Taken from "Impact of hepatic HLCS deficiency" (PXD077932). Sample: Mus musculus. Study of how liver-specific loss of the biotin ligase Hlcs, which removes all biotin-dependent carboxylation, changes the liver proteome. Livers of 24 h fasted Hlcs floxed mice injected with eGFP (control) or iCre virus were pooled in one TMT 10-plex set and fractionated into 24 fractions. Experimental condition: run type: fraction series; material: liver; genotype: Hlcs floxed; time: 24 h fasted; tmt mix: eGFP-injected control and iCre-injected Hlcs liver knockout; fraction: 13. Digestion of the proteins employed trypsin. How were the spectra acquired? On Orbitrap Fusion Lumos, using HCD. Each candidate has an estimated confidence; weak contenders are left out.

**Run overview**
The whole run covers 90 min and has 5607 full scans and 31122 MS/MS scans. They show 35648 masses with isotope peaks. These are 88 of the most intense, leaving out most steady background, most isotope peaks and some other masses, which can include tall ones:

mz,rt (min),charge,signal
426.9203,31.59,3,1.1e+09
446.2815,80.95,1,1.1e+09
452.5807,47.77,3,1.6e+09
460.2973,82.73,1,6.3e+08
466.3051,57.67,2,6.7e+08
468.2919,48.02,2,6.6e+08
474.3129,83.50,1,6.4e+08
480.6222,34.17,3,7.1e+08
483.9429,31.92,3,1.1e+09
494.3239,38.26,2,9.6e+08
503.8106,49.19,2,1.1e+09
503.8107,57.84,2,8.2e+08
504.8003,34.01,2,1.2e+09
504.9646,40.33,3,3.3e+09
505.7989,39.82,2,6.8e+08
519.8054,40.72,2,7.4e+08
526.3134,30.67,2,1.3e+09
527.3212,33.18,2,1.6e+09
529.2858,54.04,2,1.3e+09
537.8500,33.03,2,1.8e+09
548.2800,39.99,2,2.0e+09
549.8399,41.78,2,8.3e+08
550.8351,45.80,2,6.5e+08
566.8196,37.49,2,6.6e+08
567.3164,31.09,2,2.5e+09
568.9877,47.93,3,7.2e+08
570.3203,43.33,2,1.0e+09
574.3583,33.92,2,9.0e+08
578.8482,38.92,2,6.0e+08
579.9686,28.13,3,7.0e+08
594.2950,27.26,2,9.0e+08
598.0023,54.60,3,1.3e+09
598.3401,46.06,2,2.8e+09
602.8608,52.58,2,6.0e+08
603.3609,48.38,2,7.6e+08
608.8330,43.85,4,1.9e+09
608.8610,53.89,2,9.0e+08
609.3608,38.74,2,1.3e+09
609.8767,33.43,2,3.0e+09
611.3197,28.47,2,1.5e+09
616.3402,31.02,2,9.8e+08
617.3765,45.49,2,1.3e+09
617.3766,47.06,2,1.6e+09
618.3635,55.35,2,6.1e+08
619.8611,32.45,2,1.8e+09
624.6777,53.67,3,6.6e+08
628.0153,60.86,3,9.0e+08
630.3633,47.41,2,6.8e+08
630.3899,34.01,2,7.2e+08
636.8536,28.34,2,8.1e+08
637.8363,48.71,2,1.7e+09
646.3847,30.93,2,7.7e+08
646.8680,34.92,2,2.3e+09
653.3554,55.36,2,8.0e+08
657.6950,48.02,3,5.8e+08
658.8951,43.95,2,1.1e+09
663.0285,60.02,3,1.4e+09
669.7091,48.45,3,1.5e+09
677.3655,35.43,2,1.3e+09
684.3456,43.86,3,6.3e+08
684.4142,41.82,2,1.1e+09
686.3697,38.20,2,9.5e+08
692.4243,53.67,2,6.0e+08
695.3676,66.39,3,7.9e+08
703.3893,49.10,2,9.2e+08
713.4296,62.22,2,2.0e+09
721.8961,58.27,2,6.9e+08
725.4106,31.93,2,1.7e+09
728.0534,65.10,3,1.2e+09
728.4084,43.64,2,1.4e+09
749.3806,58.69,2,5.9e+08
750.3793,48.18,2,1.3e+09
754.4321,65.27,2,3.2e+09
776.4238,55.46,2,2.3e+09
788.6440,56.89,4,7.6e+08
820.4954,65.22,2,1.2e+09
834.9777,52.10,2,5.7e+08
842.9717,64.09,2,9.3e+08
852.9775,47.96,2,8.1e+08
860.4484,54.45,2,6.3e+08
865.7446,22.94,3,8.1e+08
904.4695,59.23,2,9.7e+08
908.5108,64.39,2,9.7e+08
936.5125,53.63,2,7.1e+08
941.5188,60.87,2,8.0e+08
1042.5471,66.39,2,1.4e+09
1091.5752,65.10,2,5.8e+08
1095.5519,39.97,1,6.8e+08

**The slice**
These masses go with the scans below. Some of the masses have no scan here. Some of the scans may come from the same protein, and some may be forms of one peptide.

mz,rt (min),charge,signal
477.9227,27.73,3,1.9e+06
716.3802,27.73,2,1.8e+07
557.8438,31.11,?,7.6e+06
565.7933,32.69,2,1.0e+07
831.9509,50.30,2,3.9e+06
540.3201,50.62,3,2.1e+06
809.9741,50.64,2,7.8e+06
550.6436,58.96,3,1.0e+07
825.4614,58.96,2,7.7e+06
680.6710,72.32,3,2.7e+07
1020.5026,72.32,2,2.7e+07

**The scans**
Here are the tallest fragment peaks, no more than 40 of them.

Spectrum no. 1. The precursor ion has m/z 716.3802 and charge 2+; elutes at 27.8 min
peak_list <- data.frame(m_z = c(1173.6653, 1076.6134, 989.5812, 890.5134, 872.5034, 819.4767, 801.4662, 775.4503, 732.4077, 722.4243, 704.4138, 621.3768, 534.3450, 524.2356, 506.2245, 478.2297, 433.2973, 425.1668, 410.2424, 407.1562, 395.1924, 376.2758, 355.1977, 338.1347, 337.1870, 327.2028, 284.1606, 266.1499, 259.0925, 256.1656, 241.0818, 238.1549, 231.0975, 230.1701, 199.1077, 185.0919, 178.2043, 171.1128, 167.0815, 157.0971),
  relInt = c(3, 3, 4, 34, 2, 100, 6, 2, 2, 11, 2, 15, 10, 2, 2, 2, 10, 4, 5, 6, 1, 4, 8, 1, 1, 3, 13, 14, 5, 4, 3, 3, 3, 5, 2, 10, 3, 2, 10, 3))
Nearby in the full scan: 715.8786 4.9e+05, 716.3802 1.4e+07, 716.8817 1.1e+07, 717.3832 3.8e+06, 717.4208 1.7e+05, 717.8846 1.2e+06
Suggested sequence: EEPSVAPTSTGK(tmt) (0.99)
Source protein: NADH dehydrogenase [ubiquinone] 1 alpha subcomplex assembly factor 2 (Ndufaf2, Q59J78)
Peak assignments:
* 157.0971 = internal-PS-CO
* 167.0815 = internal-PS-H2O
* 171.1128 = internal-VA
* 185.0919 = internal-PS
* 199.1077 = internal-PT
* 230.1701 = whole tag
* 231.0975 = a2+
* 241.0818 = b2-H2O+
* 259.0925 = b2+
* 266.1499 = internal-PSV-H2O
* 284.1606 = internal-PSV
* 338.1347 = b3-H2O+
* 355.1977 = internal-PSVA
* 376.2758 = y1+
* 410.2424 = y6++
* 425.1668 = b4-H2O+
* 433.2973 = y2+
* 524.2356 = b5-H2O+
* 534.3450 = y3+
* 621.3768 = y4+
* 704.4138 = y5-H2O+
* 722.4243 = y5+
* 801.4662 = y6-H2O+
* 819.4767 = y6+
* 872.5034 = y7-H2O+
* 890.5134 = y7+
* 989.5812 = y8+
* 1076.6134 = y9+
* 1173.6653 = y10+

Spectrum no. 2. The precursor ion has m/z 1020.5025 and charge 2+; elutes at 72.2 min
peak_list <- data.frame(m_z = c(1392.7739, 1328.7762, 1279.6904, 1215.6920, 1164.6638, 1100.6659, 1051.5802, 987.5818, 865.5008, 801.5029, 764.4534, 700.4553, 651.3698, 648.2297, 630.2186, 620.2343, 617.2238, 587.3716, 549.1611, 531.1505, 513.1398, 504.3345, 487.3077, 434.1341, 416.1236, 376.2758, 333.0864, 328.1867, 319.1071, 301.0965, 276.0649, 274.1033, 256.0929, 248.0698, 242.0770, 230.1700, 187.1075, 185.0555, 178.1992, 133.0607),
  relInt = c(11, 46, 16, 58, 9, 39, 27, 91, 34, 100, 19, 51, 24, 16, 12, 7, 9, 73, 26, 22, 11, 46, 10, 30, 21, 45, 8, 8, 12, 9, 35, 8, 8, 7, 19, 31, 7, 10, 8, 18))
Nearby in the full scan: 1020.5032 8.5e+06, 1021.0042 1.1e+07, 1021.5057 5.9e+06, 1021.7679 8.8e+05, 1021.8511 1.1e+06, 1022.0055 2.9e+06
Suggested sequence: DC(cam)GTDVLDLWTLM(ox)QK(tmt) (0.99)
Source protein: Isoamyl acetate-hydrolyzing esterase 1 homolog (Iah1, Q9DB29)
Peak assignments:
* 230.1700 = whole tag
* 248.0698 = a2+
* 256.0929 = internal-GTD-H2O
* 274.1033 = internal-GTD
* 276.0649 = b2+
* 301.0965 = internal-C(cam)GT-H2O
* 319.1071 = internal-C(cam)GT
* 328.1867 = internal-DVL
* 333.0864 = b3+
* 376.2758 = y1+
* 416.1236 = b4-H2O+
* 434.1341 = b4+
* 487.3077 = y2-NH3+
* 504.3345 = y2+
* 531.1505 = b5-H2O+
* 549.1611 = b5+
* 587.3716 = y3-CH4SO+
* 620.2343 = a6+
* 630.2186 = b6-H2O+
* 648.2297 = b6+
* 651.3698 = y3+
* 700.4553 = y4-CH4SO+
* 764.4534 = y4+
* 801.5029 = y5-CH4SO+
* 865.5008 = y5+
* 987.5818 = y6-CH4SO+
* 1051.5802 = y6+
* 1100.6659 = y7-CH4SO+
* 1164.6638 = y7+
* 1215.6920 = y8-CH4SO+
* 1279.6904 = y8+
* 1328.7762 = y9-CH4SO+
* 1392.7739 = y9+

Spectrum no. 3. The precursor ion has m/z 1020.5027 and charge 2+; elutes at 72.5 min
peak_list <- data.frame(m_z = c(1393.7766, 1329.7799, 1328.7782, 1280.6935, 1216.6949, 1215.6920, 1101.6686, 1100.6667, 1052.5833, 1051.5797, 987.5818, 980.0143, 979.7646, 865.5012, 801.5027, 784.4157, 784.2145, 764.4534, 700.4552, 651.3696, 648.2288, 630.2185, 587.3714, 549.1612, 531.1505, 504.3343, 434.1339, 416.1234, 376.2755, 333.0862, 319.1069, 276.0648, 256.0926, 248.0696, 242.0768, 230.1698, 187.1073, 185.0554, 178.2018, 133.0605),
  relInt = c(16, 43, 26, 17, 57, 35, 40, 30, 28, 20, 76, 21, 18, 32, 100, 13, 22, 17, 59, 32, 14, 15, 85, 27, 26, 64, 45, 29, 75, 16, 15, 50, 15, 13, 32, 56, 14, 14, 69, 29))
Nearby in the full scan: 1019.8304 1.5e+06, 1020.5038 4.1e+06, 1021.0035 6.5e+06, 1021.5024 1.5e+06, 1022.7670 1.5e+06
The same precursor as scan 2 and at about the same time. Recurring here: that scan's b5+, b6+, y1+, y2+, y3+, y4+, y5+ and y6+.
Suggested sequence: DC(cam)GTDVLDLWTLM(ox)QK(tmt) (0.99)
Source protein: Isoamyl acetate-hydrolyzing esterase 1 homolog (Iah1, Q9DB29)
Peak assignments:
* 230.1698 = whole tag
* 248.0696 = a2+
* 276.0648 = b2+
* 319.1069 = internal-C(cam)GT
* 333.0862 = b3+
* 376.2755 = y1+
* 416.1234 = b4-H2O+
* 434.1339 = b4+
* 504.3343 = y2+
* 531.1505 = b5-H2O+
* 549.1612 = b5+
* 587.3714 = y3-CH4SO+
* 630.2185 = b6-H2O+
* 648.2288 = b6+
* 651.3696 = y3+
* 700.4552 = y4-CH4SO+
* 764.4534 = y4+
* 801.5027 = y5-CH4SO+
* 865.5012 = y5+
* 987.5818 = y6-CH4SO+
* 1051.5797 = y6+
* 1100.6667 = y7-CH4SO+
* 1101.6686 = y7-CH4SO+ iso1
* 1215.6920 = y8-CH4SO+
* 1328.7782 = y9-CH4SO+

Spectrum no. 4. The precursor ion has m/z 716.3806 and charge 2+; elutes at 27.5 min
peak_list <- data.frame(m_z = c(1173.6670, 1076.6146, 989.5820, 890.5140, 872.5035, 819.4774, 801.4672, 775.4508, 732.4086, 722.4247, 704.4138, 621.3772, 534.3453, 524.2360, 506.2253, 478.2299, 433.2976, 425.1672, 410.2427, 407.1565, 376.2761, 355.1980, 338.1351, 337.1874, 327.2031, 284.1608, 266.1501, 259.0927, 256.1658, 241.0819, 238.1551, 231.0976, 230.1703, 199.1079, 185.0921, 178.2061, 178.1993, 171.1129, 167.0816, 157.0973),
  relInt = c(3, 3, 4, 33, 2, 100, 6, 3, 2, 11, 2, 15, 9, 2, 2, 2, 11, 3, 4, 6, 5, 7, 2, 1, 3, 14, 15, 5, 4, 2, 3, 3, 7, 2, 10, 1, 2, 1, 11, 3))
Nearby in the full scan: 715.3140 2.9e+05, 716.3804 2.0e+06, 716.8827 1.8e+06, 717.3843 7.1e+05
Same precursor as scan 1 and at about the same time. Shared peaks include that scan's y4+, y5+, y6+, y6++, y7+, y8+, y9+ and y10+.
Suggested sequence: EEPSVAPTSTGK(tmt) (0.99)
Source protein: NADH dehydrogenase [ubiquinone] 1 alpha subcomplex assembly factor 2 (Ndufaf2, Q59J78)
Peak assignments:
* 157.0973 = internal-PS-CO
* 167.0816 = internal-PS-H2O
* 171.1129 = internal-VA
* 185.0921 = internal-PS
* 199.1079 = internal-PT
* 230.1703 = whole tag
* 231.0976 = a2+
* 241.0819 = b2-H2O+
* 259.0927 = b2+
* 266.1501 = internal-PSV-H2O
* 284.1608 = internal-PSV
* 338.1351 = b3-H2O+
* 355.1980 = internal-PSVA
* 376.2761 = y1+
* 410.2427 = y6++
* 425.1672 = b4-H2O+
* 433.2976 = y2+
* 524.2360 = b5-H2O+
* 534.3453 = y3+
* 621.3772 = y4+
* 704.4138 = y5-H2O+
* 722.4247 = y5+
* 801.4672 = y6-H2O+
* 819.4774 = y6+
* 872.5035 = y7-H2O+
* 890.5140 = y7+
* 989.5820 = y8+
* 1076.6146 = y9+
* 1173.6670 = y10+

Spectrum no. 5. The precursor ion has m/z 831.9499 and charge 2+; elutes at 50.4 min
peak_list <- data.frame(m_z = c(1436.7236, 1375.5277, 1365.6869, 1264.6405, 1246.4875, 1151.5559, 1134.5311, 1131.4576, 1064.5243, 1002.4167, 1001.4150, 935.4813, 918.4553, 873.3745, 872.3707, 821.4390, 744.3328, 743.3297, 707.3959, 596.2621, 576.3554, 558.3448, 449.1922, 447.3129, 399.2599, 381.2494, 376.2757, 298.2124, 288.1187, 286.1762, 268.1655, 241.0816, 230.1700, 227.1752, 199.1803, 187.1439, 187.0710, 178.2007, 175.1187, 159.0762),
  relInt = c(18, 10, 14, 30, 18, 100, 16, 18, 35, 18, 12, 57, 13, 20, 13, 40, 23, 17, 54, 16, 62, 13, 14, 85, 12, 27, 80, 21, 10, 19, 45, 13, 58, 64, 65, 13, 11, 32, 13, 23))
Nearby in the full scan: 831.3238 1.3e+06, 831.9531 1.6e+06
Suggested sequence: ILATLSENNMEAK(tmt) (0.99)
Source protein: Large ribosomal subunit protein mL46 (Mrpl46, Q9EQI8)
Peak assignments:
* 199.1803 = a2+
* 227.1752 = b2+
* 230.1700 = whole tag
* 268.1655 = internal-LAT-H2O
* 286.1762 = internal-LAT
* 298.2124 = b3+
* 376.2757 = y1+
* 381.2494 = b4-H2O+
* 399.2599 = b4+
* 447.3129 = y2+
* 558.3448 = y3-H2O+
* 576.3554 = y3+
* 707.3959 = y4+
* 821.4390 = y5+
* 918.4553 = y6-NH3+
* 935.4813 = y6+
* 1064.5243 = y7+
* 1134.5311 = y8-NH3+
* 1151.5559 = y8+
* 1264.6405 = y9+
* 1365.6869 = y10+
* 1436.7236 = y11+

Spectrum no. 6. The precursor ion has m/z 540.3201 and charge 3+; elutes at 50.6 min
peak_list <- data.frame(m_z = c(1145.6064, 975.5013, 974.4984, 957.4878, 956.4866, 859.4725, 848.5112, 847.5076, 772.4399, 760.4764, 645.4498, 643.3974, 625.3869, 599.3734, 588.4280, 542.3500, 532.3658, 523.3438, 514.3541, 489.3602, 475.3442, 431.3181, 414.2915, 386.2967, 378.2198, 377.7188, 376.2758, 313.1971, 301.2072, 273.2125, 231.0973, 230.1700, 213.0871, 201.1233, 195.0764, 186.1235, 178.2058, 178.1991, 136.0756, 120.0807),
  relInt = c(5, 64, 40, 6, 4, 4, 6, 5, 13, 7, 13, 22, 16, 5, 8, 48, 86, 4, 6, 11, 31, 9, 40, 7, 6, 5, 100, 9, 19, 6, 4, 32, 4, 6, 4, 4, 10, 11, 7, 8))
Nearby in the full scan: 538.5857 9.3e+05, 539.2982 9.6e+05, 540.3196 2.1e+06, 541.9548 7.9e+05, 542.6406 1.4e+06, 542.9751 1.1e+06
Suggested sequence: (tmt)-AIQTESDLGVK(tmt) (0.99)
Source protein: Large ribosomal subunit protein mL46 (Mrpl46, Q9EQI8)
Peak assignments:
* 213.0871 = internal-TE-H2O
* 230.1700 = whole tag
* 231.0973 = internal-TE
* 273.2125 = a1+
* 301.2072 = b1+
* 376.2758 = y1+
* 386.2967 = a2+
* 414.2915 = b2+
* 475.3442 = y2+
* 514.3541 = a3+
* 532.3658 = y3+
* 542.3500 = b3+
* 625.3869 = b4-H2O+
* 643.3974 = b4+
* 645.4498 = y4+
* 760.4764 = y5+
* 772.4399 = b5+
* 847.5076 = y6+
* 859.4725 = b6+
* 956.4866 = b7-H2O+
* 974.4984 = b7+

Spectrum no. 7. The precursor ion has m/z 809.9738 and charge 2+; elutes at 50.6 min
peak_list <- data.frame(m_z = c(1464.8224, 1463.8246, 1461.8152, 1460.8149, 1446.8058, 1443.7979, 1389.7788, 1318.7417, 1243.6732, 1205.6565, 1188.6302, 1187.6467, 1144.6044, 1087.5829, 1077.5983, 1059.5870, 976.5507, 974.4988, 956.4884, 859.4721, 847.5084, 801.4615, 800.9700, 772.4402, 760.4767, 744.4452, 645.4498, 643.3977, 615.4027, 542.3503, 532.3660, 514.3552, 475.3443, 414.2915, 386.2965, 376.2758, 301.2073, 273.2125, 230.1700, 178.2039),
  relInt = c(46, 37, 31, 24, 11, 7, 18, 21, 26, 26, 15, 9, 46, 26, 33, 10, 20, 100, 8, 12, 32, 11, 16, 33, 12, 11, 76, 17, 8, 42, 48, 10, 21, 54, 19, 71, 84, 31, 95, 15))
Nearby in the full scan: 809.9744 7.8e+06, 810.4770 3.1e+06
Same neutral mass as scan 6, at another charge and at about the same time. Recurring here: that scan's b6+, b7+, y1+, y2+, y3+, y4+, y5+ and y6+.
Suggested sequence: (tmt)-AIQTESDLGVK(tmt) (0.99)
Source protein: Large ribosomal subunit protein mL46 (Mrpl46, Q9EQI8)
Peak assignments:
* 230.1700 = whole tag
* 273.2125 = a1+
* 301.2073 = b1+
* 376.2758 = y1+
* 386.2965 = a2+
* 414.2915 = b2+
* 475.3443 = y2+
* 514.3552 = a3+
* 532.3660 = y3+
* 542.3503 = b3+
* 615.4027 = a4+
* 643.3977 = b4+
* 645.4498 = y4+
* 744.4452 = a5+
* 760.4767 = y5+
* 772.4402 = b5+
* 800.9700 = prec-H2O++
* 801.4615 = prec-NH3++
* 847.5084 = y6+
* 859.4721 = b6+
* 956.4884 = b7-H2O+
* 974.4988 = b7+
* 976.5507 = y7+
* 1059.5870 = y8-H2O+
* 1077.5983 = y8+
* 1087.5829 = b8+
* 1144.6044 = b9+
* 1187.6467 = y9-H2O+
* 1188.6302 = y9-NH3+
* 1205.6565 = y9+
* 1243.6732 = b10+
* 1318.7417 = y10+

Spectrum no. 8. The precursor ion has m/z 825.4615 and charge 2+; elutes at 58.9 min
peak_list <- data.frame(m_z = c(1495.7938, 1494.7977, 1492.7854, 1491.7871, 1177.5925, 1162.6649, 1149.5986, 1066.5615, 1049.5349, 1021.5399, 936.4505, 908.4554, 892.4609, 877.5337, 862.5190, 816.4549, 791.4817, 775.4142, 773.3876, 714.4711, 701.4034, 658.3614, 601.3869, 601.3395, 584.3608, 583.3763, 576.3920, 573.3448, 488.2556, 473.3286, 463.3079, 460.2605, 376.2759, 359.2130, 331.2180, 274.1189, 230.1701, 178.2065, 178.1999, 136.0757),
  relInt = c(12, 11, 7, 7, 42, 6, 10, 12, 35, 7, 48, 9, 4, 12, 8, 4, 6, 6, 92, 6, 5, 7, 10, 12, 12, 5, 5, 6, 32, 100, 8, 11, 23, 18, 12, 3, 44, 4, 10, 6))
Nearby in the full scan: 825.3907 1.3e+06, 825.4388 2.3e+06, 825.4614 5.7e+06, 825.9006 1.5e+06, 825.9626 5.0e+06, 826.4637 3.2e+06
Suggested sequence: (tmt)-EELGDYLQPK(tmt) (0.99)
Source protein: Large ribosomal subunit protein mL46 (Mrpl46, Q9EQI8)
Peak assignments:
* 136.0757 = imm(Y)
* 230.1701 = whole tag
* 331.2180 = a1+
* 359.2130 = b1+
* 376.2759 = y1+
* 460.2605 = a2+
* 473.3286 = y2+
* 488.2556 = b2+
* 573.3448 = a3+
* 583.3763 = y3-H2O+
* 584.3608 = y3-NH3+
* 601.3395 = b3+
* 601.3869 = y3+
* 658.3614 = b4+
* 714.4711 = y4+
* 773.3876 = b5+
* 816.4549 = prec-H2O++
* 877.5337 = y5+
* 908.4554 = a6+
* 936.4505 = b6+
* 1021.5399 = a7+
* 1049.5349 = b7+
* 1149.5986 = a8+
* 1162.6649 = y8+
* 1177.5925 = b8+

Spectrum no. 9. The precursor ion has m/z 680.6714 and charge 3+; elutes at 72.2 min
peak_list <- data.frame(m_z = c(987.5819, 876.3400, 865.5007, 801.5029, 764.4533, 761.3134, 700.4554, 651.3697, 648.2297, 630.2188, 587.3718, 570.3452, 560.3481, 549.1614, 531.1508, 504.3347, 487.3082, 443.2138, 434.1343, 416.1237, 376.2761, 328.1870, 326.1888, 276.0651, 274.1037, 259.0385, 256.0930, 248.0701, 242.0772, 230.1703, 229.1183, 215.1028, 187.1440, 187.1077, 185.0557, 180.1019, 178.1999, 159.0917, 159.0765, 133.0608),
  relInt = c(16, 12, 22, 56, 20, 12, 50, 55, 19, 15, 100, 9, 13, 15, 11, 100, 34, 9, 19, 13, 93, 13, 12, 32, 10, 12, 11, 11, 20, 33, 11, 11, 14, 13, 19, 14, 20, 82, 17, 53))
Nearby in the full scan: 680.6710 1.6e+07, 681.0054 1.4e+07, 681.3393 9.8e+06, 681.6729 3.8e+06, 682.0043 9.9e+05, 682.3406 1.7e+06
Same neutral mass as scan 3, in a different charge state and at about the same time. Recurring here: that scan's b4+, b5+, b6+, y1+, y2+, y3+, y4+ and y5+.
Suggested sequence: DC(cam)GTDVLDLWTLM(ox)QK(tmt) (0.99)
Source protein: Isoamyl acetate-hydrolyzing esterase 1 homolog (Iah1, Q9DB29)
Peak assignments:
* 159.0765 = internal-GT
* 159.0917 = imm(W)
* 187.1077 = internal-DV-CO
* 215.1028 = internal-DV
* 229.1183 = internal-LD
* 230.1703 = whole tag
* 248.0701 = a2+
* 256.0930 = internal-GTD-H2O
* 274.1037 = internal-GTD
* 276.0651 = b2+
* 326.1888 = y3++
* 328.1870 = internal-DVL
* 376.2761 = y1+
* 416.1237 = b4-H2O+
* 434.1343 = b4+
* 443.2138 = internal-DVLD
* 487.3082 = y2-NH3+
* 504.3347 = y2+
* 531.1508 = b5-H2O+
* 549.1614 = b5+
* 587.3718 = y3-CH4SO+
* 630.2188 = b6-H2O+
* 648.2297 = b6+
* 651.3697 = y3+
* 700.4554 = y4-CH4SO+
* 761.3134 = b7+
* 764.4533 = y4+
* 801.5029 = y5-CH4SO+
* 865.5007 = y5+
* 876.3400 = b8+
* 987.5819 = y6-CH4SO+

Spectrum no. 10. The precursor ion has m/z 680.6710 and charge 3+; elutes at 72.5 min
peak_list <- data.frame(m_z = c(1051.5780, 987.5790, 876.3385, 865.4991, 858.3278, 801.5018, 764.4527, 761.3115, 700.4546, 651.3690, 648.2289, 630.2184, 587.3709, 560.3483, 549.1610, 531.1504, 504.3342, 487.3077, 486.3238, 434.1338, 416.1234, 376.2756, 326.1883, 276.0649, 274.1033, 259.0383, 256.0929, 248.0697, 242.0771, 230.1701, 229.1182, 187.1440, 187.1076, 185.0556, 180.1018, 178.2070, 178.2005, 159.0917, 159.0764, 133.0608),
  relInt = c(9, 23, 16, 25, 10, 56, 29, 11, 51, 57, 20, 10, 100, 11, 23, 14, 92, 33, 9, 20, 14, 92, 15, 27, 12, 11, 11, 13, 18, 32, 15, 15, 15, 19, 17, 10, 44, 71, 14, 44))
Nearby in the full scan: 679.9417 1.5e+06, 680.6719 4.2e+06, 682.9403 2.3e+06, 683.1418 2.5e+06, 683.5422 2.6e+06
Same neutral mass as scan 3, in a different charge state and at about the same time. Recurring here: that scan's b5+, b6+, y1+, y2+, y3+, y4+, y5+ and y6+.
Suggested sequence: DC(cam)GTDVLDLWTLM(ox)QK(tmt) (0.99)
Source protein: Isoamyl acetate-hydrolyzing esterase 1 homolog (Iah1, Q9DB29)
Peak assignments:
* 159.0764 = internal-GT
* 159.0917 = imm(W)
* 229.1182 = internal-LD
* 230.1701 = whole tag
* 248.0697 = a2+
* 256.0929 = internal-GTD-H2O
* 274.1033 = internal-GTD
* 276.0649 = b2+
* 326.1883 = y3++
* 376.2756 = y1+
* 416.1234 = b4-H2O+
* 434.1338 = b4+
* 486.3238 = y2-H2O+
* 487.3077 = y2-NH3+
* 504.3342 = y2+
* 531.1504 = b5-H2O+
* 549.1610 = b5+
* 587.3709 = y3-CH4SO+
* 630.2184 = b6-H2O+
* 648.2289 = b6+
* 651.3690 = y3+
* 700.4546 = y4-CH4SO+
* 761.3115 = b7+
* 764.4527 = y4+
* 801.5018 = y5-CH4SO+
* 858.3278 = b8-H2O+
* 865.4991 = y5+
* 876.3385 = b8+
* 987.5790 = y6-CH4SO+
* 1051.5780 = y6+

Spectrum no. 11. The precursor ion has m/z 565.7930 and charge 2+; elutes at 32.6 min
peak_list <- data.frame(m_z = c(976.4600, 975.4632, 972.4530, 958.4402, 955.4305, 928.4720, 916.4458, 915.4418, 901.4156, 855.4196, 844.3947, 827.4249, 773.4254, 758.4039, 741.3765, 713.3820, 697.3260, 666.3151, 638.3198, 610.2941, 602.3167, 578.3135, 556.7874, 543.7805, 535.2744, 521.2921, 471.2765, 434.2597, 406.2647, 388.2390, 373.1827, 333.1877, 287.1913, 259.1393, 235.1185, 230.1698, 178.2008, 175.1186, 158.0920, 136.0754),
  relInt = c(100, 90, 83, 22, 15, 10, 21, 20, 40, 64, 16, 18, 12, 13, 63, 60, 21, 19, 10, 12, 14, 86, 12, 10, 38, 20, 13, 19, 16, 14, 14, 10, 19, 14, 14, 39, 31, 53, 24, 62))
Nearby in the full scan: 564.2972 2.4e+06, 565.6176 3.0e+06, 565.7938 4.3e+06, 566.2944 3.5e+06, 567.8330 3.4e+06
Suggested sequence: (tmt)-GFSGYNTR (0.99)
Source protein: Isoamyl acetate-hydrolyzing esterase 1 homolog (Iah1, Q9DB29)
Peak assignments:
* 136.0754 = imm(Y)
* 158.0920 = y1-NH3+
* 175.1186 = y1+
* 230.1698 = whole tag
* 259.1393 = y2-NH3+
* 287.1913 = b1+
* 373.1827 = y3-NH3+
* 406.2647 = a2+
* 434.2597 = b2+
* 521.2921 = b3+
* 556.7874 = prec-H2O++
* 578.3135 = b4+
* 610.2941 = y5+
* 697.3260 = y6+
* 713.3820 = a5+
* 741.3765 = b5+
* 827.4249 = a6+
* 844.3947 = y7+
* 855.4196 = b6+
Another precursor seems to contribute: (tmt)-GTM(ox)MIGYQPHGTR [z=3] - y3+ 333.1877, b2+ 388.2390, b3+ 535.2744, b4+ 666.3151, y8+ 915.4418

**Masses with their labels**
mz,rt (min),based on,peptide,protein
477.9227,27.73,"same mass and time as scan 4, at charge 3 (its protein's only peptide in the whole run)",EEPSVAPTSTGK(tmt),Ndufaf2 (rests on one peptide)
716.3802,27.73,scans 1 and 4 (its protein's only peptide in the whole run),EEPSVAPTSTGK(tmt),Ndufaf2 (rests on one peptide)
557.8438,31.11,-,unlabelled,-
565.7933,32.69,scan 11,(tmt)-GFSGYNTR,Iah1
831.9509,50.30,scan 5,ILATLSENNMEAK(tmt),Mrpl46
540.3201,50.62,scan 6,(tmt)-AIQTESDLGVK(tmt),Mrpl46
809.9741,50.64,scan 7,(tmt)-AIQTESDLGVK(tmt),Mrpl46
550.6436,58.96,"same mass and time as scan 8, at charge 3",(tmt)-EELGDYLQPK(tmt),Mrpl46
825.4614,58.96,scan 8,(tmt)-EELGDYLQPK(tmt),Mrpl46
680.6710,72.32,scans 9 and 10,DC(cam)GTDVLDLWTLM(ox)QK(tmt),Iah1
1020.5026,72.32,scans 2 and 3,DC(cam)GTDVLDLWTLM(ox)QK(tmt),Iah1

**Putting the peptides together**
- Scans 2, 3, 9, 10 and 11: 2 peptides of Isoamyl acetate-hydrolyzing esterase 1 homolog (Iah1, Q9DB29). These scans cover residues 53-60 and 172-186 of its 249 residues.
- Scans 5, 6, 7 and 8: 3 peptides of Large ribosomal subunit protein mL46 (Mrpl46, Q9EQI8). These scans cover residues 189-201, 218-228 and 256-265 of its 283 residues.